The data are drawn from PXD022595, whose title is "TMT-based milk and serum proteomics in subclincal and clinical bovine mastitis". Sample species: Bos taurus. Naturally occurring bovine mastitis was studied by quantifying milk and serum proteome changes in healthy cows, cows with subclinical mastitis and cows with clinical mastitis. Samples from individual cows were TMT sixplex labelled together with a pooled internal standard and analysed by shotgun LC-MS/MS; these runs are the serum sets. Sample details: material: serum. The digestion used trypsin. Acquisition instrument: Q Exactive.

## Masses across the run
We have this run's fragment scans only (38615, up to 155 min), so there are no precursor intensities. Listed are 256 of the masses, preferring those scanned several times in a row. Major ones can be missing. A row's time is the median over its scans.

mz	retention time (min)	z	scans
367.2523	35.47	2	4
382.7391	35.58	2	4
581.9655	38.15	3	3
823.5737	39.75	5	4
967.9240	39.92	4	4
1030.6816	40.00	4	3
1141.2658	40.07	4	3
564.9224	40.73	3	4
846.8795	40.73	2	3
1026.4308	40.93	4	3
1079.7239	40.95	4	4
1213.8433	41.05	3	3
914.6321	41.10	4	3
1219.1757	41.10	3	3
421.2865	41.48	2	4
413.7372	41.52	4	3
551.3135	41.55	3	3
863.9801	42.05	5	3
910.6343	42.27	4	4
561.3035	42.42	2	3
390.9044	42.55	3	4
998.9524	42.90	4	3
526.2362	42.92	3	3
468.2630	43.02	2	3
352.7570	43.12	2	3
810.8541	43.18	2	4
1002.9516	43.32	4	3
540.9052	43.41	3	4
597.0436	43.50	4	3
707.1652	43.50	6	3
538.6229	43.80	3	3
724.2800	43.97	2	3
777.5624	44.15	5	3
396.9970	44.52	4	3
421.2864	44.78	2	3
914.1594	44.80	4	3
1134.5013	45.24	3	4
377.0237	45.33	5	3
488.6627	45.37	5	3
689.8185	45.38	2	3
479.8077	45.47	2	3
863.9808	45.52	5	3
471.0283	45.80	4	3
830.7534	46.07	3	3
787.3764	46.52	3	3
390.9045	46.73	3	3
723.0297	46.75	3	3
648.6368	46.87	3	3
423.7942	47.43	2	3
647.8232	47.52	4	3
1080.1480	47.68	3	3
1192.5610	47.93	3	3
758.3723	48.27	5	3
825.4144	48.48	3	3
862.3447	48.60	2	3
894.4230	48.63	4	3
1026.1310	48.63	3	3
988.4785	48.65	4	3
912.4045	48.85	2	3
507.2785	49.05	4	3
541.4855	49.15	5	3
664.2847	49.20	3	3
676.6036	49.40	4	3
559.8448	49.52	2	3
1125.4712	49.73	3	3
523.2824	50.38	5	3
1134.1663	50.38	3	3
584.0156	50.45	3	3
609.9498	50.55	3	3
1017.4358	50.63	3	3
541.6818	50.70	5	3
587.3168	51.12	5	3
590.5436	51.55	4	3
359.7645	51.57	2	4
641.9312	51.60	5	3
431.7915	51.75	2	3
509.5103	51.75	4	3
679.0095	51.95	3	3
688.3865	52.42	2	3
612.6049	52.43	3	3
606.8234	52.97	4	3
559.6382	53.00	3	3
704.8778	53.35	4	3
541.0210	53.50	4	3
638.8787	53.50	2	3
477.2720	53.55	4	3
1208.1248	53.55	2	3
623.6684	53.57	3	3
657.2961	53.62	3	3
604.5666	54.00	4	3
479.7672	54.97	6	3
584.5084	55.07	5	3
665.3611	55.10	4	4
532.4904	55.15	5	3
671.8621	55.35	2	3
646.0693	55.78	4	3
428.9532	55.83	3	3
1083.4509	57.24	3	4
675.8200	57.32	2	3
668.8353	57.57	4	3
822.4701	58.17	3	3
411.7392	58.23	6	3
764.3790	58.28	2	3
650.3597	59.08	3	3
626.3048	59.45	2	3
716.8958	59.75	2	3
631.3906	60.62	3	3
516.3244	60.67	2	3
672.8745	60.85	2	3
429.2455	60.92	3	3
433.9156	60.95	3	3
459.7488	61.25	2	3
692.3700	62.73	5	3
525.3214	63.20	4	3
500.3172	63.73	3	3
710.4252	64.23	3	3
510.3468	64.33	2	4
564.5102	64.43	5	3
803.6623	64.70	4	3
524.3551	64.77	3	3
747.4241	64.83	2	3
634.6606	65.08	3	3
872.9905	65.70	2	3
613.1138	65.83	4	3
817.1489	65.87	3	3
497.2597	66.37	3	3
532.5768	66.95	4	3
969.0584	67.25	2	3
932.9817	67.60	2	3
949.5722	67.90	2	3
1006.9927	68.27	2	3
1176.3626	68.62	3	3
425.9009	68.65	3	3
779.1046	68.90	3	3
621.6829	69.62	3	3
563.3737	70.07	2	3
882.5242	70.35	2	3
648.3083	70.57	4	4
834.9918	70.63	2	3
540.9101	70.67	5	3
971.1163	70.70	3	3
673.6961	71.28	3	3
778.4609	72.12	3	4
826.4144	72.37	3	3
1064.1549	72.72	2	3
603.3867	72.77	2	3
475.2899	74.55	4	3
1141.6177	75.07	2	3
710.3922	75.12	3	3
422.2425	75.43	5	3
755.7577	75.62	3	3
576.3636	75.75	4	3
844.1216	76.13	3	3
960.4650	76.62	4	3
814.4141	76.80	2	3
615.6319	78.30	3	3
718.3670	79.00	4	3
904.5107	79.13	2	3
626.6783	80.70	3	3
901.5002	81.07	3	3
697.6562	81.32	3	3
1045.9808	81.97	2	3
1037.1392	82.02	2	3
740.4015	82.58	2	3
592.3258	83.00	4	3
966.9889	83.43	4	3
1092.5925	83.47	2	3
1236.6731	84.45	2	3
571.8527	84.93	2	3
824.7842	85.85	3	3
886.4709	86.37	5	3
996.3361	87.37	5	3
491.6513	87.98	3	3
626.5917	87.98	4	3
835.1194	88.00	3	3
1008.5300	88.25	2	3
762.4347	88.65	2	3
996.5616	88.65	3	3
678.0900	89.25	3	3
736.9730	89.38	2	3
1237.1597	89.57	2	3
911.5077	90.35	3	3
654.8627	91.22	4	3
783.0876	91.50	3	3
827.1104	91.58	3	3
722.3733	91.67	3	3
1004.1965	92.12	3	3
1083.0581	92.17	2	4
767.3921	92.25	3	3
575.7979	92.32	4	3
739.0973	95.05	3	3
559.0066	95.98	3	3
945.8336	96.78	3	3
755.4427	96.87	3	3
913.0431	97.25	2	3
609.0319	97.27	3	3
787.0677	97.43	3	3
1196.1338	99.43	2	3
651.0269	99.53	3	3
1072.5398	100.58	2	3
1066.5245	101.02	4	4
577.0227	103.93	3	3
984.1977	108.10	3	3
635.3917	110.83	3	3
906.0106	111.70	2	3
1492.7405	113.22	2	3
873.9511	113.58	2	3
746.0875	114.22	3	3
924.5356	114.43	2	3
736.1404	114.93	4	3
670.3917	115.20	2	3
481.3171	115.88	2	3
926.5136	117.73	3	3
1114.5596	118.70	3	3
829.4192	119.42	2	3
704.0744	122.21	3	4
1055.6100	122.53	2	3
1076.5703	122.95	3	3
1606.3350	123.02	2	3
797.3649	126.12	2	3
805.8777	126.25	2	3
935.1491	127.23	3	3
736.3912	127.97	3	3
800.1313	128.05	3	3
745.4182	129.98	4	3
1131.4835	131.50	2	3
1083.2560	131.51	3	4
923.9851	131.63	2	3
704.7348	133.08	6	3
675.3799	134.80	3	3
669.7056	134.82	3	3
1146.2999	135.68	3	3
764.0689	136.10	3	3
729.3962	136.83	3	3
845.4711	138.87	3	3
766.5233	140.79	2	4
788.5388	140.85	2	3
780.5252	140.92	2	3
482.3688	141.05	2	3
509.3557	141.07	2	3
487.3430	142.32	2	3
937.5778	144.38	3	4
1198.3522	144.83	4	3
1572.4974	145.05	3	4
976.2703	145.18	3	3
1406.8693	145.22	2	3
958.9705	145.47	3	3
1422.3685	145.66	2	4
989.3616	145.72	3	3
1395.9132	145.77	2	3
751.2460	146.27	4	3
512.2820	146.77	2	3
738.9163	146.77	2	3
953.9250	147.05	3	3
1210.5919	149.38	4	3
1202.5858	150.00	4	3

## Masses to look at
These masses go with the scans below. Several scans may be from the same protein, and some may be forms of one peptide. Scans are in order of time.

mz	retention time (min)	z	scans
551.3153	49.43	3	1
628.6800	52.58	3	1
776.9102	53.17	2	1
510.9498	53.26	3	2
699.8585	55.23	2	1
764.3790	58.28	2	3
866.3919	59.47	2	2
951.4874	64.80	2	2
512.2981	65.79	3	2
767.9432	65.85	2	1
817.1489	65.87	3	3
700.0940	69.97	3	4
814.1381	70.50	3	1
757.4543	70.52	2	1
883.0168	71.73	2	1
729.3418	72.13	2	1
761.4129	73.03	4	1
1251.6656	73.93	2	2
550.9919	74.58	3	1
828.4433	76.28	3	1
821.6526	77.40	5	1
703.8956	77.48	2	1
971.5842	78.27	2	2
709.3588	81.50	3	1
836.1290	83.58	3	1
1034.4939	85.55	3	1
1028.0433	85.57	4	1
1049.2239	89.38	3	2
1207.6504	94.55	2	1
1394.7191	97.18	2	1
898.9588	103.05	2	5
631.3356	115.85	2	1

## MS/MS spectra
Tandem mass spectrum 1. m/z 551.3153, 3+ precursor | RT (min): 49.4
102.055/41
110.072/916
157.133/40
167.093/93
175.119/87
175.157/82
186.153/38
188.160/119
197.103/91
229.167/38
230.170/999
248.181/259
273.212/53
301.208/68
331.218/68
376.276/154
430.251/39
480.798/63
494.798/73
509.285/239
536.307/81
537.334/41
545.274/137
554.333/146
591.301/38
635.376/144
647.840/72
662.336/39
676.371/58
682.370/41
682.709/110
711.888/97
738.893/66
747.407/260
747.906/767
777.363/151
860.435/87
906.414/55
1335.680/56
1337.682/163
Proposed sequence: [TMT6plex]-AEDK[TMT6plex]DVC[Carbamidomethyl]K[TMT6plex]
Estimated confidence: 99%
Ions assigned: [(102.055, "imm. E"), (230.170, "tag ion"), (273.212, "a1"), (301.208, "b1"), (376.276, "y1"), (430.251, "b2"), (509.285, "b5²⁺"), (536.307, "y2"), (545.274, "b3"), (554.333, "y5²⁺"), (635.376, "y3"), (676.371, "y7²⁺")]

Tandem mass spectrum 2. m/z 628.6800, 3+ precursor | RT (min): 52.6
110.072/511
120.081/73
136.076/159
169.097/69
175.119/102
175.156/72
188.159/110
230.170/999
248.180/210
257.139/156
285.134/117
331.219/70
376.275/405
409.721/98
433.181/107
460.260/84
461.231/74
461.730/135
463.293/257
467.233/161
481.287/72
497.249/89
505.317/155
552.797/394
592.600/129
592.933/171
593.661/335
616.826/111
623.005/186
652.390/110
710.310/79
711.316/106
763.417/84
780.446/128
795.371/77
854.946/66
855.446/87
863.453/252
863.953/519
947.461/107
Proposed sequence: [TMT6plex]-K[TMT6plex]QNC[Carbamidomethyl]DQFEK[TMT6plex]
Estimated confidence: 99%
Ions assigned: [(120.081, "imm. F"), (230.170, "tag ion"), (376.275, "y1"), (505.317, "y2"), (552.797, "b5²⁺"), (616.826, "b6²⁺"), (623.005, "precursor-NH3³⁺"), (652.390, "y3"), (763.417, "y4-NH3"), (780.446, "y4")]

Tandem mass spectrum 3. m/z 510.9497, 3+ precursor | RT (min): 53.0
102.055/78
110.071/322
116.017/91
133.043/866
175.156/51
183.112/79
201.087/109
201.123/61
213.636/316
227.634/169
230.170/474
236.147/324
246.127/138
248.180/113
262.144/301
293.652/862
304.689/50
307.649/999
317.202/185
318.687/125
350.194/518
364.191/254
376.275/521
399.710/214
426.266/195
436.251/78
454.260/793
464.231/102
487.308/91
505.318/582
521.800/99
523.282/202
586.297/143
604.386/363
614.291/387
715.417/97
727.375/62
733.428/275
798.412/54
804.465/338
Proposed sequence: [TMT6plex]-SHC[Carbamidomethyl]IAEVEK[TMT6plex]
Estimated confidence: 99%
Ions assigned: [(102.055, "imm. E"), (110.071, "imm. H"), (133.043, "imm. C(cam)"), (201.087, "AE internal"), (227.634, "b2²⁺"), (230.170, "tag ion"), (307.649, "b3²⁺"), (317.202, "b1"), (364.191, "b4²⁺"), (376.275, "y1"), (399.710, "b5²⁺"), (426.266, "a2"), (436.251, "b2-H2O"), (454.260, "b2"), (464.231, "b6²⁺"), (487.308, "y2-H2O"), (505.318, "y2"), (586.297, "a3"), (604.386, "y3"), (614.291, "b3"), (715.417, "y4-H2O"), (727.375, "b4"), (733.428, "y4"), (798.412, "b5"), (804.465, "y5")]

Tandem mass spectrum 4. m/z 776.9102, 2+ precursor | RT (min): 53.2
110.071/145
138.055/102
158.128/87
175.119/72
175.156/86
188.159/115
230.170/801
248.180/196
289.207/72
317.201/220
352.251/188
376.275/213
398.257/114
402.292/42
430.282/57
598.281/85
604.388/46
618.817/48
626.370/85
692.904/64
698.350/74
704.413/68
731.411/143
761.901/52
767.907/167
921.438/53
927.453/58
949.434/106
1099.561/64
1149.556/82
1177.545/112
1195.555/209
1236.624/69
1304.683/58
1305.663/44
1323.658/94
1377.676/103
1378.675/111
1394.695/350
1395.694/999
Against scan 3, the neutral mass is about 21.98 Da heavier. The peaks in common include that scan's b1 and y1. Shifted by that mass: that scan's y3 to 626.370.
Proposed sequence: [TMT6plex]-SHC[Carbamidomethyl]IAEVEK[TMT6plex] with a sodium ion in place of a proton (+21.982 Da); the site is not settled
Estimated confidence: 90%
Ions assigned: [(110.071, "imm. H"), (230.170, "tag ion"), (289.207, "a1"), (317.201, "b1"), (376.275, "y1"), (618.817, "y8²⁺"), (626.370, "y3"), (767.907, "precursor-H2O²⁺"), (927.453, "b6"), (1099.561, "y7"), (1149.556, "a8"), (1177.545, "b8"), (1236.624, "y8")]

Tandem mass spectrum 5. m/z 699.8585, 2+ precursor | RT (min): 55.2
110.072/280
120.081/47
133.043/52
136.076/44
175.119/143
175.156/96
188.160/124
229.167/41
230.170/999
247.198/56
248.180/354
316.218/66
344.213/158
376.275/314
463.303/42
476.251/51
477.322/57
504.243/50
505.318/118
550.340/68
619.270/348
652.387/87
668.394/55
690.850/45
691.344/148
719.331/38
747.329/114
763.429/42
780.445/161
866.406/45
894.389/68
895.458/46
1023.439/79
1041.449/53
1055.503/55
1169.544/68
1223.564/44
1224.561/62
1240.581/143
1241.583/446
Relative to scan 2, this peptide measures about 485.32 Da lighter. Shared peaks include scan 2's y1, y2, y3 and y4.
Proposed sequence: [TMT6plex]-NC[Carbamidomethyl]DQFEK[TMT6plex]
Estimated confidence: 99%
Ions assigned: [(120.081, "imm. F"), (133.043, "imm. C(cam)"), (230.170, "tag ion"), (316.218, "a1"), (344.213, "b1"), (376.275, "y1"), (476.251, "a2"), (504.243, "b2"), (505.318, "y2"), (619.270, "b3"), (652.387, "y3"), (690.850, "precursor-H2O²⁺"), (691.344, "precursor-NH3²⁺"), (719.331, "a4"), (747.329, "b4"), (780.445, "y4"), (866.406, "a5"), (894.389, "b5"), (1023.439, "b6"), (1055.503, "y6")]

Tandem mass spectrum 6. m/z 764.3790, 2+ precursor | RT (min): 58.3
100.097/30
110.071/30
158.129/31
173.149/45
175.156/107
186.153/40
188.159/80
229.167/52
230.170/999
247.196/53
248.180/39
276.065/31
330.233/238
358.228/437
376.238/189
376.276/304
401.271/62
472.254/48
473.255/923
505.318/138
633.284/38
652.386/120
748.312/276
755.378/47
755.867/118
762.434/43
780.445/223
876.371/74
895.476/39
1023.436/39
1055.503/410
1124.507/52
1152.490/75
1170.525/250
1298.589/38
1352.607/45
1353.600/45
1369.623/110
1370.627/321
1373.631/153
Relative to scan 5, this peptide measures about 129.04 Da heavier. Recurring here: that scan's y1, y2, y3, y4 and y6. Moved by the same mass: that scan's b1 to 473.255 (b2 here), b2 to 633.284 (b3 here), b3 to 748.312 (b4 here), b4 to 876.371 (b5 here), b5 to 1023.436 (b6 here).
Proposed sequence: [TMT6plex]-QN[Deamidated]C[Carbamidomethyl]DQFEK[TMT6plex]
Estimated confidence: 99%
Ions assigned: [(230.170, "tag ion"), (276.065, "N[Deamidated]C[Carbamidomethyl] internal"), (330.233, "a1"), (358.228, "b1"), (376.276, "y1"), (473.255, "b2"), (505.318, "y2"), (633.284, "b3"), (652.386, "y3"), (748.312, "b4"), (755.378, "precursor-H2O²⁺"), (755.867, "precursor-NH3²⁺"), (762.434, "y4-H2O"), (780.445, "y4"), (876.371, "b5"), (895.476, "y5"), (1023.436, "b6"), (1055.503, "y6"), (1152.490, "b7"), (1170.525, "y7")]

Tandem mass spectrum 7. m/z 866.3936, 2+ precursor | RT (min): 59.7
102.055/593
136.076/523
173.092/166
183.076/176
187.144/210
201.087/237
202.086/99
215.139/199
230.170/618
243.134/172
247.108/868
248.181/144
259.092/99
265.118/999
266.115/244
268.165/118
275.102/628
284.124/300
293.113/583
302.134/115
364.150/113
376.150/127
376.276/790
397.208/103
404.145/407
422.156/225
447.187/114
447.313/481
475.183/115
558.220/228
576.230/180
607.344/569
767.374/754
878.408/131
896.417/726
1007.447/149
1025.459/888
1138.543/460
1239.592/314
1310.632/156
Proposed sequence: EYEATLEEC[Carbamidomethyl]C[Carbamidomethyl]AK[TMT6plex]
Estimated confidence: 99%
Ions assigned: [(102.055, "a1"), (136.076, "imm. Y"), (173.092, "AT internal"), (183.076, "EA-H2O internal"), (187.144, "TL-CO internal"), (201.087, "EA internal"), (215.139, "TL internal"), (230.170, "tag ion"), (243.134, "LE internal"), (259.092, "EE internal"), (265.118, "a2"), (275.102, "b2-H2O"), (284.124, "EAT-H2O internal"), (293.113, "b2"), (302.134, "EAT internal"), (364.150, "YEA internal"), (376.276, "y1"), (404.145, "b3-H2O"), (422.156, "b3"), (447.313, "y2"), (475.183, "b4-H2O"), (576.230, "b5-H2O"), (607.344, "y3"), (767.374, "y4"), (878.408, "y5-H2O"), (896.417, "y5"), (1007.447, "y6-H2O"), (1025.459, "y6"), (1138.543, "y7"), (1239.592, "y8"), (1310.632, "y9")]

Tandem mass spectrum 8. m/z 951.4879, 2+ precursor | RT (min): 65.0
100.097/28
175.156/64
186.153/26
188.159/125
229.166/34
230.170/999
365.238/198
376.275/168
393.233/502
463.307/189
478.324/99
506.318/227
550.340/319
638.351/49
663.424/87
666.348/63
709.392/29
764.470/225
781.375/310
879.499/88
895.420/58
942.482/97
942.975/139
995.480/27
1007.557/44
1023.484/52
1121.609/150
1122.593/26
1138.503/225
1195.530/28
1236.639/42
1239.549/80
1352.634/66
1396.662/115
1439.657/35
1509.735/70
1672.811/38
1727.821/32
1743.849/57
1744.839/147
Proposed sequence: [TMT6plex]-YIC[Carbamidomethyl]DNQDTISSK[TMT6plex]
Estimated confidence: 99%
Ions assigned: [(230.170, "tag ion"), (365.238, "a1"), (376.275, "y1"), (393.233, "b1"), (463.307, "y2"), (478.324, "a2"), (506.318, "b2"), (550.340, "y3"), (638.351, "a3"), (663.424, "y4"), (666.348, "b3"), (764.470, "y5"), (781.375, "b4"), (879.499, "y6"), (895.420, "b5"), (942.482, "precursor-H2O²⁺"), (942.975, "precursor-NH3²⁺"), (995.480, "a6"), (1007.557, "y7"), (1023.484, "b6"), (1121.609, "y8"), (1138.503, "b7"), (1239.549, "b8"), (1352.634, "b9"), (1396.662, "y10"), (1439.657, "b10"), (1509.735, "y11")]

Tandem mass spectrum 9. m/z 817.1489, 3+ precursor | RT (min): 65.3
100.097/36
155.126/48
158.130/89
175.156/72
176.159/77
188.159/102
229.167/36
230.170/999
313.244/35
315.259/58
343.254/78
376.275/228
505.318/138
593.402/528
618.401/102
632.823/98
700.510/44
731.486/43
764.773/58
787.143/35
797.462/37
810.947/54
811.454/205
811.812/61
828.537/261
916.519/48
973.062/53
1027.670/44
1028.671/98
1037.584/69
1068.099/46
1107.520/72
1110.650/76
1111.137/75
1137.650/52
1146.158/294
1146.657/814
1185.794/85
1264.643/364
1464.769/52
Proposed sequence: [TMT6plex]-LK[TMT6plex]EC[Carbamidomethyl]C[Carbamidomethyl]DK[TMT6plex]PLLEK[TMT6plex]
Estimated confidence: 99%
Ions assigned: [(230.170, "tag ion"), (315.259, "a1"), (343.254, "b1"), (376.275, "y1"), (505.318, "y2"), (593.402, "y6²⁺"), (618.401, "y3"), (632.823, "b6²⁺"), (700.510, "b2"), (731.486, "y4"), (810.947, "y9²⁺"), (811.454, "b7²⁺"), (828.537, "y5"), (916.519, "b9²⁺"), (973.062, "b10²⁺"), (1037.584, "b11²⁺"), (1185.794, "y6"), (1264.643, "b6")]

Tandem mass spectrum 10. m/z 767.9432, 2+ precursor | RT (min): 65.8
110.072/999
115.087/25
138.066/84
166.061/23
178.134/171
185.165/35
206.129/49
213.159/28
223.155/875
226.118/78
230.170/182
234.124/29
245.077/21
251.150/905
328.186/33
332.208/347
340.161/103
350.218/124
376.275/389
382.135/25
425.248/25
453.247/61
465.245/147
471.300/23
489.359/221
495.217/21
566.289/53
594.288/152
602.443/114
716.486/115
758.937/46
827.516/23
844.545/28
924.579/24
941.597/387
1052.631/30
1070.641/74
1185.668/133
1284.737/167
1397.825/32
Proposed sequence: HLVDEPQNLIK[TMT6plex]
Estimated confidence: 99%
Ions assigned: [(110.072, "imm. H"), (185.165, "LV-CO internal"), (213.159, "LV internal"), (223.155, "a2"), (226.118, "PQ internal"), (230.170, "tag ion"), (245.077, "DE internal"), (251.150, "b2"), (328.186, "LVD internal"), (332.208, "b3-H2O"), (340.161, "PQN internal"), (350.218, "b3"), (376.275, "y1"), (453.247, "PQNL internal"), (465.245, "b4"), (471.300, "y6²⁺"), (489.359, "y2"), (566.289, "a5"), (594.288, "b5"), (602.443, "y3"), (716.486, "y4"), (758.937, "precursor-H2O²⁺"), (827.516, "y5-NH3"), (844.545, "y5"), (924.579, "y6-NH3"), (941.597, "y6"), (1052.631, "y7-H2O"), (1070.641, "y7"), (1185.668, "y8"), (1284.737, "y9"), (1397.825, "y10")]

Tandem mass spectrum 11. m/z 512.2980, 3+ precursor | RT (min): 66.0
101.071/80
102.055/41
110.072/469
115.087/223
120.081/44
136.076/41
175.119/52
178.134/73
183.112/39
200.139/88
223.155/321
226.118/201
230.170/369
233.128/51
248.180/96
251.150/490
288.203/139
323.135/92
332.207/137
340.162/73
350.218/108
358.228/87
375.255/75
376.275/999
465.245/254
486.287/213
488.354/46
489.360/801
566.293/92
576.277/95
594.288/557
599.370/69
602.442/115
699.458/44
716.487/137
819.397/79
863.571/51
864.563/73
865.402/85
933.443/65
The same neutral mass as scan 10, in a different charge state and at about the same time. Recurring here: that scan's b2, b3, b4, b5, y1, y2, y3 and y4.
Proposed sequence: HLVDEPQNLIK[TMT6plex]
Estimated confidence: 99%
Ions assigned: [(101.071, "imm. Q"), (102.055, "imm. E"), (110.072, "imm. H"), (223.155, "a2"), (226.118, "PQ internal"), (230.170, "tag ion"), (233.128, "b4²⁺"), (251.150, "b2"), (332.207, "b3-H2O"), (340.162, "PQN internal"), (350.218, "b3"), (376.275, "y1"), (465.245, "b4"), (489.360, "y2"), (566.293, "a5"), (576.277, "b5-H2O"), (594.288, "b5"), (602.442, "y3"), (699.458, "y4-NH3"), (716.487, "y4"), (819.397, "b7"), (933.443, "b8")]

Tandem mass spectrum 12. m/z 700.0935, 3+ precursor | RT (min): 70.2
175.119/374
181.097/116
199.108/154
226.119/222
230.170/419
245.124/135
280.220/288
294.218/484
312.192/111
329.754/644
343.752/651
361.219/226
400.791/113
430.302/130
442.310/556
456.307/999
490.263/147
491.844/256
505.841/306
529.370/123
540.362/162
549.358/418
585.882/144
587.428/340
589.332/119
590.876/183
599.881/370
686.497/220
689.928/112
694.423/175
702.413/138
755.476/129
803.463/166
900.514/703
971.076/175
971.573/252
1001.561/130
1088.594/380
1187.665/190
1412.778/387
Proposed sequence: [TMT6plex]-K[TMT6plex]VPQVSTPTLVEVSR
Estimated confidence: 99%
Ions assigned: [(175.119, "y1"), (181.097, "TP-H2O internal"), (199.108, "TP internal"), (226.119, "PQ internal"), (230.170, "tag ion"), (245.124, "y2-NH3"), (294.218, "b1²⁺"), (312.192, "PTL internal"), (343.752, "b2²⁺"), (361.219, "y3"), (456.307, "b4²⁺"), (490.263, "y4"), (505.841, "b5²⁺"), (549.358, "b6²⁺"), (587.428, "b1"), (589.332, "y5"), (590.876, "b7-H2O²⁺"), (599.881, "b7²⁺"), (686.497, "b2"), (689.928, "b9-H2O²⁺"), (694.423, "precursor-NH3³⁺"), (702.413, "y6"), (755.476, "b10²⁺"), (803.463, "y7"), (900.514, "y8"), (1001.561, "y9"), (1088.594, "y10"), (1187.665, "y11"), (1412.778, "y13")]

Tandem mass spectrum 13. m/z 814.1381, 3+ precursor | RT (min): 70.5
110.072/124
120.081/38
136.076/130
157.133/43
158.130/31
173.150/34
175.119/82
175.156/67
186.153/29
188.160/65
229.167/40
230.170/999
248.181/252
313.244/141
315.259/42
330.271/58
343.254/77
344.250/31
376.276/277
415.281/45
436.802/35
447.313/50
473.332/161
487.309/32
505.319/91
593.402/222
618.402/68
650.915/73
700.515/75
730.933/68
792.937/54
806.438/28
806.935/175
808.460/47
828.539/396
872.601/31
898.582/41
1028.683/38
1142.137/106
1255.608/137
Compared with scan 9, this peptide measures about 9.03 Da lighter. Shared peaks include that scan's b1, b2, y1, y2, y3, y5 and y6²⁺. Shifted by that mass, divided by the ion's charge: that scan's b6 to 1255.608, b7²⁺ to 806.935.
Proposed sequence: [TMT6plex]-LK[TMT6plex]EC[Trioxidation]C[Carbamidomethyl]DK[TMT6plex]PLLEK[TMT6plex]
Estimated confidence: 90%
Ions assigned: [(230.170, "tag ion"), (315.259, "a1"), (343.254, "b1"), (376.276, "y1"), (415.281, "b3²⁺"), (487.309, "y2-H2O"), (505.319, "y2"), (593.402, "y6²⁺"), (618.402, "y3"), (650.915, "y7²⁺"), (700.515, "b2"), (730.933, "y8²⁺"), (806.935, "b7²⁺"), (808.460, "precursor-NH3³⁺"), (828.539, "y5"), (1255.608, "b6")]

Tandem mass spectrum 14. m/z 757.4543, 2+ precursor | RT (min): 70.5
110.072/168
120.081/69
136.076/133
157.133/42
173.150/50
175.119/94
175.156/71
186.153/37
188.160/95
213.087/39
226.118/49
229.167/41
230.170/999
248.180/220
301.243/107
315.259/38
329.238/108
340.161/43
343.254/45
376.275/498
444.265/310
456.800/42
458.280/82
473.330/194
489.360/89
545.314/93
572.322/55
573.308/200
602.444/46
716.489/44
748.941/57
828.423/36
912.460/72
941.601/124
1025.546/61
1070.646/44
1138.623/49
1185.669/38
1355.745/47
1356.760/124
Relative to scan 10, this peptide measures about 20.98 Da lighter. Shared peaks include scan 10's y1, y2, y3, y4, y6, y7 and y8. Moved by the same mass: scan 10's b3 to 329.238 (b1 here), b4 to 444.265 (b2 here), b5 to 573.308 (b3 here).
Proposed sequence: [TMT6plex]-VDEPQNLIK[TMT6plex]
Estimated confidence: 99%
Ions assigned: [(226.118, "PQ internal"), (230.170, "tag ion"), (301.243, "a1"), (329.238, "b1"), (340.161, "PQN internal"), (376.275, "y1"), (444.265, "b2"), (489.360, "y2"), (545.314, "a3"), (573.308, "b3"), (602.444, "y3"), (716.489, "y4"), (748.941, "precursor-NH3²⁺"), (912.460, "b6"), (941.601, "y6"), (1025.546, "b7"), (1070.646, "y7"), (1138.623, "b8"), (1185.669, "y8")]

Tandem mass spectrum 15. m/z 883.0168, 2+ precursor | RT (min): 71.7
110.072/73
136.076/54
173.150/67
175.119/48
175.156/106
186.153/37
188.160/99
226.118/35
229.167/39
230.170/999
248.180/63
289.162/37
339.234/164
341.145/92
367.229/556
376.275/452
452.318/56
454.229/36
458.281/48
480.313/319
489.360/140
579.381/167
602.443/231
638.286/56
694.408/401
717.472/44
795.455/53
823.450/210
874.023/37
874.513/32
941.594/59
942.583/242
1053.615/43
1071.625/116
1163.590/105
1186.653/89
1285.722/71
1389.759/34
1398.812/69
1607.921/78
Relative to scan 11, this peptide measures about 230.15 Da heavier. Shared peaks include that scan's y1, y2 and y3. Shifted by that mass: scan 11's b8 to 1163.590.
Proposed sequence: [TMT6plex]-HLVDEPQN[Deamidated]LIK[TMT6plex]
Estimated confidence: 98%
Ions assigned: [(110.072, "imm. H"), (226.118, "PQ internal"), (230.170, "tag ion"), (339.234, "a1"), (341.145, "PQN[Deamidated] internal"), (367.229, "b1"), (376.275, "y1"), (452.318, "a2"), (454.229, "PQN[Deamidated]L internal"), (480.313, "b2"), (489.360, "y2"), (579.381, "b3"), (602.443, "y3"), (694.408, "b4"), (717.472, "y4"), (795.455, "a5"), (823.450, "b5"), (942.583, "y6"), (1053.615, "y7-H2O"), (1071.625, "y7"), (1163.590, "b8"), (1186.653, "y8"), (1285.722, "y9"), (1389.759, "b10"), (1398.812, "y10")]

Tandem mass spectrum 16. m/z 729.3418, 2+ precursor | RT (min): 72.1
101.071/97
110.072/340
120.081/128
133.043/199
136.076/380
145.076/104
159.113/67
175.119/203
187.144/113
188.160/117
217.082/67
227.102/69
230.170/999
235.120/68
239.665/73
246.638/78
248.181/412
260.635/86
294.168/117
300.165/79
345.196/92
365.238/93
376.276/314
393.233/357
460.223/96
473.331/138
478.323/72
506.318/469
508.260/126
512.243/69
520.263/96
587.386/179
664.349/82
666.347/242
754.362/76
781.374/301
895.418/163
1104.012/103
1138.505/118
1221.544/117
Compared with scan 8, the neutral mass is about 444.29 Da lighter. The peaks in common include that scan's b1, b2, b3, b4, b5 and b7.
Proposed sequence: [TMT6plex]-YIC[Carbamidomethyl]DNQDTIS
Estimated confidence: 99%
Ions assigned: [(101.071, "imm. Q"), (133.043, "imm. C(cam)"), (136.076, "imm. Y"), (230.170, "tag ion"), (365.238, "a1"), (393.233, "b1"), (478.323, "a2"), (506.318, "b2"), (666.347, "b3"), (781.374, "b4"), (895.418, "b5"), (1138.505, "b7"), (1221.544, "b8-H2O")]

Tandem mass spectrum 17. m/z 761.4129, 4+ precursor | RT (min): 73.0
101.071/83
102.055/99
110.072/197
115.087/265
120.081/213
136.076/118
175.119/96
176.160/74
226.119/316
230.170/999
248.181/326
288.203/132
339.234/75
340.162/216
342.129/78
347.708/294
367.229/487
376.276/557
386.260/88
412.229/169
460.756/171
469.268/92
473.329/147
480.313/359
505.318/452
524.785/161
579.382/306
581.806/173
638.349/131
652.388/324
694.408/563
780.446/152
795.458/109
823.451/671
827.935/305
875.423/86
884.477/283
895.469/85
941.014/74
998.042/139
Against scan 2, this peptide measures about 1158.60 Da heavier. Recurring here: that scan's y1, y2, y3 and y4.
Proposed sequence: [TMT6plex]-HLVDEPQNLIK[TMT6plex]QNC[Carbamidomethyl]DQFEK[TMT6plex]
Estimated confidence: 99%
Ions assigned: [(101.071, "imm. Q"), (102.055, "imm. E"), (110.072, "imm. H"), (120.081, "imm. F"), (226.119, "PQ internal"), (230.170, "tag ion"), (339.234, "a1"), (340.162, "PQN internal"), (342.129, "DEP internal"), (347.708, "b4²⁺"), (367.229, "b1"), (376.276, "y1"), (412.229, "b5²⁺"), (460.756, "b6²⁺"), (480.313, "b2"), (505.318, "y2"), (524.785, "b7²⁺"), (579.382, "b3"), (581.806, "b8²⁺"), (638.349, "b9²⁺"), (652.388, "y3"), (694.408, "b4"), (780.446, "y4"), (795.458, "a5"), (823.451, "b5"), (827.935, "y9²⁺"), (884.477, "y10²⁺"), (895.469, "y5"), (941.014, "y11²⁺"), (998.042, "y12²⁺")]

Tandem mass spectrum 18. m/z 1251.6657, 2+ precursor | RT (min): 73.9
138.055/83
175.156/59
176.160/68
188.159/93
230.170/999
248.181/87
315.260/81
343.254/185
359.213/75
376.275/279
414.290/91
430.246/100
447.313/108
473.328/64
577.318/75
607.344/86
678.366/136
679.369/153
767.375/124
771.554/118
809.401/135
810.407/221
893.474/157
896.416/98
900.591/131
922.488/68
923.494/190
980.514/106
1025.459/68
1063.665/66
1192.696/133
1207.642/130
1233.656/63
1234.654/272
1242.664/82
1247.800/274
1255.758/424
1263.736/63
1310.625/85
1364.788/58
Compared with scan 7, this peptide measures about 770.54 Da heavier. The peaks in common include scan 7's y1, y2, y3, y4, y5, y6 and y9. Moved by the same mass: that scan's b2 to 1063.665 (b5 here), b3 to 1192.696 (b6 here).
Proposed sequence: [TMT6plex]-LAK[TMT6plex]EYEATLEEC[Carbamidomethyl]C[Carbamidomethyl]AK[TMT6plex]
Estimated confidence: 99%
Ions assigned: [(230.170, "tag ion"), (315.260, "a1"), (343.254, "b1"), (376.275, "y1"), (414.290, "b2"), (447.313, "y2"), (607.344, "y3"), (767.375, "y4"), (771.554, "b3"), (896.416, "y5"), (900.591, "b4"), (1025.459, "y6"), (1063.665, "b5"), (1192.696, "b6"), (1242.664, "precursor-H2O²⁺"), (1263.736, "b7"), (1310.625, "y9"), (1364.788, "b8")]

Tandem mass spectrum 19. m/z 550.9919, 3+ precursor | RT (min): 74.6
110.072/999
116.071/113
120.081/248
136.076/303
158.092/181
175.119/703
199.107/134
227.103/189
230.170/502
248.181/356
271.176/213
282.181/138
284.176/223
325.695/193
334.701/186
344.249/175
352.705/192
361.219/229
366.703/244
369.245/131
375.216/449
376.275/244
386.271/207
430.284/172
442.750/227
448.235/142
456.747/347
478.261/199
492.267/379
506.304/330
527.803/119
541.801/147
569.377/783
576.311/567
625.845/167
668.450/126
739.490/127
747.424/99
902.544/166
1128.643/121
Proposed sequence: [TMT6plex]-RHPEYAVS[Dehydrated]VLLR
Estimated confidence: 90%
Ions assigned: [(110.072, "imm. H"), (136.076, "imm. Y"), (158.092, "y1-NH3"), (175.119, "y1"), (199.107, "PE-CO internal"), (227.103, "PE internal"), (230.170, "tag ion"), (271.176, "y2-NH3"), (282.181, "S[Dehydrated]VL internal"), (366.703, "b4-NH3²⁺"), (375.216, "b4²⁺"), (386.271, "b1"), (448.235, "b5-NH3²⁺"), (456.747, "b5²⁺"), (492.267, "b6²⁺"), (506.304, "b2-NH3"), (541.801, "b7²⁺"), (569.377, "y5"), (576.311, "b8²⁺"), (625.845, "b9²⁺"), (668.450, "y6"), (902.544, "y8"), (1128.643, "y10")]

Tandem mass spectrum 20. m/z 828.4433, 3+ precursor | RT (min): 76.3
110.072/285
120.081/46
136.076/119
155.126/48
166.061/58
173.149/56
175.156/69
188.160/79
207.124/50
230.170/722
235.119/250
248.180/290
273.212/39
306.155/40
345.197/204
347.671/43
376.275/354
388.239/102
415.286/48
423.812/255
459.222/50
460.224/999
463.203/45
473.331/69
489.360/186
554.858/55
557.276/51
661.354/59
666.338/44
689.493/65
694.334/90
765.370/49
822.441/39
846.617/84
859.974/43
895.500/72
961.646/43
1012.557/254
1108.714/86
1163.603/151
Proposed sequence: [TMT6plex]-DDPHAC[Carbamidomethyl]YSTVFDK[TMT6plex]LK[TMT6plex]
Estimated confidence: 99%
Ions assigned: [(110.072, "imm. H"), (120.081, "imm. F"), (136.076, "imm. Y"), (207.124, "PH-CO internal"), (230.170, "tag ion"), (235.119, "PH internal"), (306.155, "PHA internal"), (345.197, "b1"), (347.671, "b4²⁺"), (376.275, "y1"), (423.812, "y3²⁺"), (460.224, "b2"), (463.203, "b6²⁺"), (489.360, "y2"), (554.858, "y5²⁺"), (557.276, "b3"), (666.338, "a4"), (694.334, "b4"), (765.370, "b5"), (822.441, "precursor-H2O³⁺"), (846.617, "y3"), (859.974, "y10²⁺"), (895.500, "y11²⁺"), (961.646, "y4"), (1012.557, "y13²⁺"), (1108.714, "y5")]

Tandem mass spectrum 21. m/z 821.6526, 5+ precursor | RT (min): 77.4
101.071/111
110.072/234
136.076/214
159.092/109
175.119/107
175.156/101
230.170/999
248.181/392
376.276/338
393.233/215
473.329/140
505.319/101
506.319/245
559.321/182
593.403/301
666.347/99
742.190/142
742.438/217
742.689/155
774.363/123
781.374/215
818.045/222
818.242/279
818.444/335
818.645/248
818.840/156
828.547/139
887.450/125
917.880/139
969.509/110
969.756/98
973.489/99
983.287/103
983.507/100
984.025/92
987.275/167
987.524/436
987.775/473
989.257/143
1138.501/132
Proposed sequence: [TMT6plex]-YIC[Carbamidomethyl]DNQDTISSK[TMT6plex]LK[TMT6plex]EC[Carbamidomethyl]C[Carbamidomethyl]DK[TMT6plex]PLLEK[TMT6plex] via the M+1 peak
Estimated confidence: 90%
Ions assigned: [(101.071, "imm. Q"), (136.076, "imm. Y"), (230.170, "tag ion"), (376.276, "y1"), (393.233, "b1"), (505.319, "y2"), (506.319, "b2"), (593.403, "y6²⁺"), (666.347, "b3"), (781.374, "b4"), (818.045, "precursor-NH3⁵⁺"), (818.242, "precursor-NH3⁵⁺ isotope"), (818.444, "precursor-NH3⁵⁺ 2nd isotope"), (818.645, "precursor-NH3⁵⁺ 3rd isotope"), (828.547, "y5"), (917.880, "y15³⁺"), (973.489, "b18³⁺"), (989.257, "y17³⁺"), (1138.501, "b7")]

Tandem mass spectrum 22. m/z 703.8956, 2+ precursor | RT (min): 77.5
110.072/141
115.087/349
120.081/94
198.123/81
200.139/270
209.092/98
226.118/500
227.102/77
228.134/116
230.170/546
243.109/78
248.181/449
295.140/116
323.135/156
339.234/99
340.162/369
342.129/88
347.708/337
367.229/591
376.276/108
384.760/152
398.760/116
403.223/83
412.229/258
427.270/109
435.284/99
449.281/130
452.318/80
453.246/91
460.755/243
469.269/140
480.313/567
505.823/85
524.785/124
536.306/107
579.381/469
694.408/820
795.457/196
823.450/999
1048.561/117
Against scan 17, the neutral mass is about 1635.85 Da lighter. Recurring here: scan 17's b1, b2, b3, b4, b5, b5²⁺, b6²⁺ and b7²⁺.
Proposed sequence: [TMT6plex]-HLVDEPQNLI
Estimated confidence: 99%
Ions assigned: [(110.072, "imm. H"), (198.123, "PQ-CO internal"), (200.139, "NL-CO internal"), (209.092, "EP-H2O internal"), (226.118, "PQ internal"), (227.102, "EP internal"), (228.134, "NL internal"), (230.170, "tag ion"), (243.109, "QN internal"), (339.234, "a1"), (340.162, "PQN internal"), (342.129, "DEP internal"), (367.229, "b1"), (403.223, "b5-H2O²⁺"), (412.229, "b5²⁺"), (452.318, "a2"), (453.246, "PQNL internal"), (460.755, "b6²⁺"), (480.313, "b2"), (524.785, "b7²⁺"), (579.381, "b3"), (694.408, "b4"), (795.457, "a5"), (823.450, "b5"), (1048.561, "b7")]

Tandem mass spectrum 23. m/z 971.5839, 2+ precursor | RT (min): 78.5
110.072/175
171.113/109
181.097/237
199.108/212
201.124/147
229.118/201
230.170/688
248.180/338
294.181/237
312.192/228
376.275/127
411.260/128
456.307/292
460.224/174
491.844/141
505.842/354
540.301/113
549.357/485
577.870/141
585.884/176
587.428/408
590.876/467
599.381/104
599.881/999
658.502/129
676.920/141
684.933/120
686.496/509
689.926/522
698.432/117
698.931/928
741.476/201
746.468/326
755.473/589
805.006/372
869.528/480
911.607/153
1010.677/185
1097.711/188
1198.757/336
Against scan 12, the neutral mass is about 156.11 Da lighter. Recurring here: scan 12's b1, b2, b7²⁺ and b10²⁺.
Proposed sequence: [TMT6plex]-K[TMT6plex]VPQVSTPTLVEVS
Estimated confidence: 99%
Ions assigned: [(171.113, "TP-CO internal"), (181.097, "TP-H2O internal"), (199.108, "TP internal"), (201.124, "VE-CO internal"), (229.118, "VE internal"), (230.170, "tag ion"), (294.181, "PTL-H2O internal"), (312.192, "PTL internal"), (411.260, "PTLV internal"), (540.301, "PTLVE internal"), (587.428, "b1"), (590.876, "b7-H2O²⁺"), (599.881, "b7²⁺"), (658.502, "a2"), (686.496, "b2"), (689.926, "b9-H2O²⁺"), (698.931, "b9²⁺"), (746.468, "b10-H2O²⁺"), (755.473, "b10²⁺"), (805.006, "b11²⁺"), (869.528, "b12²⁺"), (911.607, "b4"), (1010.677, "b5"), (1097.711, "b6"), (1198.757, "b7")]

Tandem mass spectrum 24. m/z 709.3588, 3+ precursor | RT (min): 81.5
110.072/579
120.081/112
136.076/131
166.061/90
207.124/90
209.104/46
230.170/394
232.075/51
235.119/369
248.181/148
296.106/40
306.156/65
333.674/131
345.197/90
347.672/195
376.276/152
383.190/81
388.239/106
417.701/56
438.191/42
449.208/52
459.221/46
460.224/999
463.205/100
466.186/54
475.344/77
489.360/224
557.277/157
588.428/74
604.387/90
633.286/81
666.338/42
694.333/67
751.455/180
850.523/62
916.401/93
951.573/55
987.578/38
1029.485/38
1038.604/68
Relative to scan 20, the neutral mass is about 357.25 Da lighter. Shared peaks include scan 20's b1, b2, b3, b4, b4²⁺ and b6²⁺. Shifted by that mass: scan 20's y3 to 489.360 (y2 here), y4 to 604.387 (y3 here), y5 to 751.455 (y4 here).
Proposed sequence: [TMT6plex]-DDPHAC[Carbamidomethyl]YSTVFDK[TMT6plex]L
Estimated confidence: 99%
Ions assigned: [(110.072, "imm. H"), (120.081, "imm. F"), (136.076, "imm. Y"), (207.124, "PH-CO internal"), (209.104, "HA internal"), (230.170, "tag ion"), (232.075, "AC[Carbamidomethyl] internal"), (235.119, "PH internal"), (306.156, "PHA internal"), (345.197, "b1"), (347.672, "b4²⁺"), (383.190, "b5²⁺"), (460.224, "b2"), (463.205, "b6²⁺"), (466.186, "PHAC[Carbamidomethyl] internal"), (489.360, "y2"), (557.277, "b3"), (604.387, "y3"), (666.338, "a4"), (694.333, "b4"), (751.455, "y4"), (850.523, "y5"), (951.573, "y6"), (1038.604, "y7")]

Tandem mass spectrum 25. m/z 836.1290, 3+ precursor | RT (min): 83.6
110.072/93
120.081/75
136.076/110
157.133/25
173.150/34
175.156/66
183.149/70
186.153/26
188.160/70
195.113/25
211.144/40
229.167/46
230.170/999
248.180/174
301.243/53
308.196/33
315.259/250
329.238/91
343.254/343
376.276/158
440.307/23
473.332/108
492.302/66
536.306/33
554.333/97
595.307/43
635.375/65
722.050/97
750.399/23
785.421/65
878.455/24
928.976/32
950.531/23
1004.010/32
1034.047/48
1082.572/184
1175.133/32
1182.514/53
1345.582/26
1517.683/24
Against scan 1, this peptide measures about 854.44 Da heavier. Shared peaks include that scan's y1, y2, y3 and y5²⁺.
Proposed sequence: [TMT6plex]-LPPLTADFAEDK[TMT6plex]DVC[Carbamidomethyl]K[TMT6plex]
Estimated confidence: 99%
Ions assigned: [(120.081, "imm. F"), (230.170, "tag ion"), (308.196, "PPL internal"), (315.259, "a1"), (343.254, "b1"), (376.276, "y1"), (440.307, "b2"), (536.306, "y2"), (554.333, "y5²⁺"), (595.307, "PPLTAD internal"), (635.375, "y3"), (722.050, "y15³⁺"), (750.399, "y4"), (785.421, "y9²⁺"), (878.455, "y11²⁺"), (928.976, "y12²⁺"), (1034.047, "y14²⁺"), (1082.572, "y15²⁺")]

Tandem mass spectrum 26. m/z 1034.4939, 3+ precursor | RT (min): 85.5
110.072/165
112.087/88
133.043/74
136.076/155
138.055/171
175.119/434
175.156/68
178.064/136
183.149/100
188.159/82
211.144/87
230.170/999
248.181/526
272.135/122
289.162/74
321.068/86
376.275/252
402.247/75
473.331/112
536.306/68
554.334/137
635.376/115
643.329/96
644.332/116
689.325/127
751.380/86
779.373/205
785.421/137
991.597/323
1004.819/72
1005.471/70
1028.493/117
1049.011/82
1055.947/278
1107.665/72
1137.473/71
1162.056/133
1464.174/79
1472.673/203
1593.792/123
Proposed sequence: C[Carbamidomethyl]C[Carbamidomethyl]TK[TMT6plex]PESERMPC[Carbamidomethyl]TEDYLSLILNR
Estimated confidence: 90%
Ions assigned: [(112.087, "imm. R-NH3"), (133.043, "a1"), (136.076, "imm. Y"), (175.119, "y1"), (230.170, "tag ion"), (272.135, "y2-NH3"), (289.162, "y2"), (321.068, "b2"), (402.247, "y3"), (689.325, "b9²⁺"), (751.380, "a4"), (779.373, "b4"), (991.597, "y8"), (1005.471, "b6"), (1028.493, "precursor-H2O³⁺"), (1049.011, "y17²⁺"), (1055.947, "b15²⁺"), (1137.473, "b16²⁺"), (1162.056, "y19²⁺"), (1464.174, "b22²⁺"), (1593.792, "y13")]

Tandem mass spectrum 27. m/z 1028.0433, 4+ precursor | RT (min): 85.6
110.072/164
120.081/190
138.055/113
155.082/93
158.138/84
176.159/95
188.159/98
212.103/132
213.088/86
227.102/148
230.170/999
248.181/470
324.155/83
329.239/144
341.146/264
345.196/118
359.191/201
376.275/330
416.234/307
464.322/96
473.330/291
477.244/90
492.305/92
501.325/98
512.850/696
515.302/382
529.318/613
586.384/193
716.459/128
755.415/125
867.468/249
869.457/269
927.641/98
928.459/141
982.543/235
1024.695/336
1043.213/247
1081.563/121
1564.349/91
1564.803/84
Proposed sequence: [TMT6plex]-DAIPENLPPLTADFAEDK[TMT6plex]DVC[Carbamidomethyl]K[TMT6plex]N[Deamidated]YQEAK[TMT6plex]
Estimated confidence: 70%
Other candidates: [TMT6plex]-DAIPENLPPLTADFAEDK[TMT6plex]DVC[Carbamidomethyl]K[TMT6plex]NYQEAK[TMT6plex] via the M+1 peak (prob. 10%); anything else (prob. 20%)
Deamidation and a 13C precursor both add about 1 Da.
Ions assigned, assuming the first: [(120.081, "imm. F"), (230.170, "tag ion"), (341.146, "PEN internal"), (345.196, "b1"), (376.275, "y1"), (416.234, "b2"), (501.325, "a3"), (529.318, "b3"), (755.415, "b5"), (867.468, "y5"), (869.457, "b6"), (982.543, "b7"), (1043.213, "b22³⁺"), (1081.563, "b23³⁺"), (1564.349, "b22²⁺")]

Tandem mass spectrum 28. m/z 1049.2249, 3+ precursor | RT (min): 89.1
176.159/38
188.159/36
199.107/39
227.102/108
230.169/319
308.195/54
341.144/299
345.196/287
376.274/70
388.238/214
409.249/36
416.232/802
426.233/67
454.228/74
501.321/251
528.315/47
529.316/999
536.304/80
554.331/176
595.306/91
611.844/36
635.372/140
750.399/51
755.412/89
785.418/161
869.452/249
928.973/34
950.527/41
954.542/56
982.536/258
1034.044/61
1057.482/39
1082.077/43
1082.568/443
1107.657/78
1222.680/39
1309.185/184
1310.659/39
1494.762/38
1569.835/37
Relative to scan 25, the neutral mass is about 639.29 Da heavier. The peaks in common include scan 25's y2, y3, y4, y5²⁺, y9²⁺, y12²⁺, y14²⁺ and y15²⁺. Shifted by that mass: that scan's b1 to 982.536 (b7 here).
Proposed sequence: [TMT6plex]-DAIPENLPPLTADFAEDK[TMT6plex]DVC[Carbamidomethyl]K[TMT6plex]
Estimated confidence: 99%
Ions assigned: [(199.107, "PE-CO internal"), (227.102, "PE internal"), (230.169, "tag ion"), (308.195, "LPP internal"), (341.144, "PEN internal"), (345.196, "b1"), (376.274, "y1"), (388.238, "a2"), (416.232, "b2"), (454.228, "IPEN internal"), (501.321, "a3"), (529.316, "b3"), (536.304, "y2"), (554.331, "y5²⁺"), (595.306, "PPLTAD internal"), (611.844, "y6²⁺"), (635.372, "y3"), (750.399, "y4"), (755.412, "b5"), (785.418, "y9²⁺"), (869.452, "b6"), (928.973, "y12²⁺"), (954.542, "a7"), (982.536, "b7"), (1034.044, "y14²⁺"), (1082.568, "y15²⁺"), (1107.657, "y5"), (1222.680, "y6"), (1309.185, "y19²⁺"), (1569.835, "y9")]

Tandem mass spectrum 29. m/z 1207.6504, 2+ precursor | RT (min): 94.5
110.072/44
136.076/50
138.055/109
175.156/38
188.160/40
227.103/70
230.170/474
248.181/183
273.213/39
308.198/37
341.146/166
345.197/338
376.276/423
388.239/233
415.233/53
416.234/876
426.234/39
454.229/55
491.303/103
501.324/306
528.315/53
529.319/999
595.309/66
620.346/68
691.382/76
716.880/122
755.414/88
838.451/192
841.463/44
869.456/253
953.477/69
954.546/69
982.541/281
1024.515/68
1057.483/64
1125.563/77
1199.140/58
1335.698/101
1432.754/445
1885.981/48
Relative to scan 28, this peptide measures about 731.37 Da lighter. Recurring here: scan 28's b1, b2, b3, b5, b6, b7 and y1. Moved by the same mass, divided by the ion's charge: scan 28's y6 to 491.303 (y2 here), y9 to 838.451 (y5 here), y15²⁺ to 716.880 (y11²⁺ here).
Proposed sequence: [TMT6plex]-DAIPENLPPLTADFAEDK[TMT6plex]
Estimated confidence: 99%
Ions assigned: [(227.103, "PE internal"), (230.170, "tag ion"), (308.198, "LPP internal"), (341.146, "PEN internal"), (345.197, "b1"), (376.276, "y1"), (388.239, "a2"), (416.234, "b2"), (454.229, "IPEN internal"), (491.303, "y2"), (501.324, "a3"), (529.319, "b3"), (595.309, "PPLTAD internal"), (620.346, "y3"), (691.382, "y4"), (716.880, "y11²⁺"), (755.414, "b5"), (838.451, "y5"), (841.463, "a6"), (869.456, "b6"), (953.477, "y6"), (954.546, "a7"), (982.541, "b7"), (1024.515, "y7"), (1125.563, "y8"), (1199.140, "precursor-NH3²⁺"), (1335.698, "y10"), (1432.754, "y11"), (1885.981, "y15")]

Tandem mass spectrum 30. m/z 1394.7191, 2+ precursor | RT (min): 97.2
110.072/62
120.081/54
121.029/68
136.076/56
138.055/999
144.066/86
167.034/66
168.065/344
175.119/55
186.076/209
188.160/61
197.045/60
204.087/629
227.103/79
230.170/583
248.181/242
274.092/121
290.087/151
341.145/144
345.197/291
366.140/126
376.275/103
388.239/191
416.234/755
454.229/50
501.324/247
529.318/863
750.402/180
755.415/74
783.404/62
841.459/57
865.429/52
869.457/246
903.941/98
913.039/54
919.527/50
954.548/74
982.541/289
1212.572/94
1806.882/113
Compared with scan 28, this peptide measures about 357.23 Da lighter. Shared peaks include that scan's b1, b2, b3, b5, b6 and b7. Moved by the same mass, divided by the ion's charge: scan 28's y15²⁺ to 903.941 (y14²⁺ here).
Proposed sequence: [TMT6plex]-DAIPENLPPLTADFAEDK[TMT6plex]DVC[Carbamidomethyl]
Estimated confidence: 90%
Ions assigned: [(120.081, "imm. F"), (227.103, "PE internal"), (230.170, "tag ion"), (341.145, "PEN internal"), (345.197, "b1"), (388.239, "a2"), (416.234, "b2"), (454.229, "IPEN internal"), (501.324, "a3"), (529.318, "b3"), (750.402, "y4"), (755.415, "b5"), (841.459, "a6"), (865.429, "y5"), (869.457, "b6"), (903.941, "y14²⁺"), (954.548, "a7"), (982.541, "b7"), (1212.572, "y8"), (1806.882, "y14")]

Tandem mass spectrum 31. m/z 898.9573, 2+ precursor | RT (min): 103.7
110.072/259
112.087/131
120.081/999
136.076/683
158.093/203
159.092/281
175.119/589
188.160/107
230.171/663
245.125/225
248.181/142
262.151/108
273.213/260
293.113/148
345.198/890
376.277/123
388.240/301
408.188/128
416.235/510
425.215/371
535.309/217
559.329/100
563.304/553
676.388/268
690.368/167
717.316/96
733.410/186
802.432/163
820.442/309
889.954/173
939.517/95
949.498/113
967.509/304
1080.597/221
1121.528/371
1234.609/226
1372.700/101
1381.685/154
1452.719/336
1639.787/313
Proposed sequence: [TMT6plex]-DAFLGSFLYEYSR
Estimated confidence: 99%
Ions assigned: [(112.087, "imm. R-NH3"), (120.081, "imm. F"), (136.076, "imm. Y"), (158.093, "y1-NH3"), (175.119, "y1"), (230.171, "tag ion"), (245.125, "y2-NH3"), (262.151, "y2"), (293.113, "YE internal"), (345.198, "b1"), (388.240, "a2"), (408.188, "y3-NH3"), (416.235, "b2"), (425.215, "y3"), (535.309, "a3"), (563.304, "b3"), (676.388, "b4"), (717.316, "y5"), (733.410, "b5"), (802.432, "b6-H2O"), (820.442, "b6"), (889.954, "precursor-H2O²⁺"), (939.517, "a7"), (949.498, "b7-H2O"), (967.509, "b7"), (1080.597, "b8"), (1121.528, "y9"), (1234.609, "y10"), (1372.700, "b10"), (1381.685, "y11"), (1452.719, "y12")]

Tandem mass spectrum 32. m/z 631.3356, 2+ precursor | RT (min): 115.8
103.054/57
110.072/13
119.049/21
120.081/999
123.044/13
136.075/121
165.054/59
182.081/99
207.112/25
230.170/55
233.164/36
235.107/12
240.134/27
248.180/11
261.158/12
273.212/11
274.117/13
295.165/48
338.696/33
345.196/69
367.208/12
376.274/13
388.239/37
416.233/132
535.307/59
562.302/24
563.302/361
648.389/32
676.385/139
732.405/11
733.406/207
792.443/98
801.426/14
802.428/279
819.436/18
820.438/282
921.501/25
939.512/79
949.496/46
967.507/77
Compared with scan 31, the neutral mass is about 535.24 Da lighter. Recurring here: scan 31's b1, b2, b3, b4, b5, b6 and b7.
Proposed sequence: [TMT6plex]-DAFLGSFLY
Estimated confidence: 99%
Ions assigned: [(120.081, "imm. F"), (136.075, "imm. Y"), (182.081, "y1"), (207.112, "SF-CO internal"), (230.170, "tag ion"), (233.164, "FL-CO internal"), (235.107, "SF internal"), (261.158, "FL internal"), (295.165, "y2"), (345.196, "b1"), (388.239, "a2"), (416.233, "b2"), (535.307, "a3"), (563.302, "b3"), (648.389, "a4"), (676.385, "b4"), (733.406, "b5"), (792.443, "a6"), (802.428, "b6-H2O"), (820.438, "b6"), (939.512, "a7"), (949.496, "b7-H2O"), (967.507, "b7")]

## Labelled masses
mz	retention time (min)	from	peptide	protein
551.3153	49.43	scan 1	[TMT6plex]-AEDK[TMT6plex]DVC[Carbamidomethyl]K[TMT6plex]	ALB
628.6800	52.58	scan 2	[TMT6plex]-K[TMT6plex]QNC[Carbamidomethyl]DQFEK[TMT6plex]	ALB
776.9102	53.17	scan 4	[TMT6plex]-SHC[Carbamidomethyl]IAEVEK[TMT6plex] + a sodium ion in place of a proton (+21.982 Da) (site open)	ALB
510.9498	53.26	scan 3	[TMT6plex]-SHC[Carbamidomethyl]IAEVEK[TMT6plex]	ALB
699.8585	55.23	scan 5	[TMT6plex]-NC[Carbamidomethyl]DQFEK[TMT6plex]	ALB
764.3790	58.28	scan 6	[TMT6plex]-QN[Deamidated]C[Carbamidomethyl]DQFEK[TMT6plex]	ALB
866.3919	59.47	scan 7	EYEATLEEC[Carbamidomethyl]C[Carbamidomethyl]AK[TMT6plex]	ALB
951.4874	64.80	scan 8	[TMT6plex]-YIC[Carbamidomethyl]DNQDTISSK[TMT6plex]	ALB
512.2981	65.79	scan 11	HLVDEPQNLIK[TMT6plex]	ALB
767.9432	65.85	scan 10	HLVDEPQNLIK[TMT6plex]	ALB
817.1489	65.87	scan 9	[TMT6plex]-LK[TMT6plex]EC[Carbamidomethyl]C[Carbamidomethyl]DK[TMT6plex]PLLEK[TMT6plex]	ALB
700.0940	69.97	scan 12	[TMT6plex]-K[TMT6plex]VPQVSTPTLVEVSR	ALB
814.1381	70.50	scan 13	[TMT6plex]-LK[TMT6plex]EC[Trioxidation]C[Carbamidomethyl]DK[TMT6plex]PLLEK[TMT6plex]	ALB
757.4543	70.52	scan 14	[TMT6plex]-VDEPQNLIK[TMT6plex]	ALB
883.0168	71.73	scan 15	[TMT6plex]-HLVDEPQN[Deamidated]LIK[TMT6plex]	ALB
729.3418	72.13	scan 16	[TMT6plex]-YIC[Carbamidomethyl]DNQDTIS	ALB
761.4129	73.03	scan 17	[TMT6plex]-HLVDEPQNLIK[TMT6plex]QNC[Carbamidomethyl]DQFEK[TMT6plex]	ALB
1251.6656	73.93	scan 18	[TMT6plex]-LAK[TMT6plex]EYEATLEEC[Carbamidomethyl]C[Carbamidomethyl]AK[TMT6plex]	ALB
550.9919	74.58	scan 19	[TMT6plex]-RHPEYAVS[Dehydrated]VLLR	ALB
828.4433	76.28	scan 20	[TMT6plex]-DDPHAC[Carbamidomethyl]YSTVFDK[TMT6plex]LK[TMT6plex]	ALB
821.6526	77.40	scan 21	[TMT6plex]-YIC[Carbamidomethyl]DNQDTISSK[TMT6plex]LK[TMT6plex]EC[Carbamidomethyl]C[Carbamidomethyl]DK[TMT6plex]PLLEK[TMT6plex] via the M+1 peak	ALB
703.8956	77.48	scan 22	[TMT6plex]-HLVDEPQNLI	ALB
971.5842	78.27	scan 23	[TMT6plex]-K[TMT6plex]VPQVSTPTLVEVS	ALB
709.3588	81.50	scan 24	[TMT6plex]-DDPHAC[Carbamidomethyl]YSTVFDK[TMT6plex]L	ALB
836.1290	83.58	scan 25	[TMT6plex]-LPPLTADFAEDK[TMT6plex]DVC[Carbamidomethyl]K[TMT6plex]	ALB
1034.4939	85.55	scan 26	C[Carbamidomethyl]C[Carbamidomethyl]TK[TMT6plex]PESERMPC[Carbamidomethyl]TEDYLSLILNR	ALB
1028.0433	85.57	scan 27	[TMT6plex]-DAIPENLPPLTADFAEDK[TMT6plex]DVC[Carbamidomethyl]K[TMT6plex]N[Deamidated]YQEAK[TMT6plex] (uncertain)	ALB, if the peptide is right
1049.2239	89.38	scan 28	[TMT6plex]-DAIPENLPPLTADFAEDK[TMT6plex]DVC[Carbamidomethyl]K[TMT6plex]	ALB
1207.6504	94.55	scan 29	[TMT6plex]-DAIPENLPPLTADFAEDK[TMT6plex]	ALB
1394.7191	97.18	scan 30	[TMT6plex]-DAIPENLPPLTADFAEDK[TMT6plex]DVC[Carbamidomethyl]	ALB
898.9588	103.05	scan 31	[TMT6plex]-DAFLGSFLYEYSR	ALB
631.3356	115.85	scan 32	[TMT6plex]-DAFLGSFLY	ALB

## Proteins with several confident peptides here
- Scans 1, 2, 3, 4, 5, 6, 7, 8, 9, 10, 11, 12, 13, 14, 15, 16, 17, 18, 19, 20, 21, 22, 23, 24, 25, 26, 28, 29, 30, 31 and 32: 27 peptides of Albumin (ALB, P02769). These scans cover residues 286-340, 347-420, 437-451 and 460-482 of its 607 residues. Scan 27 may belong here too.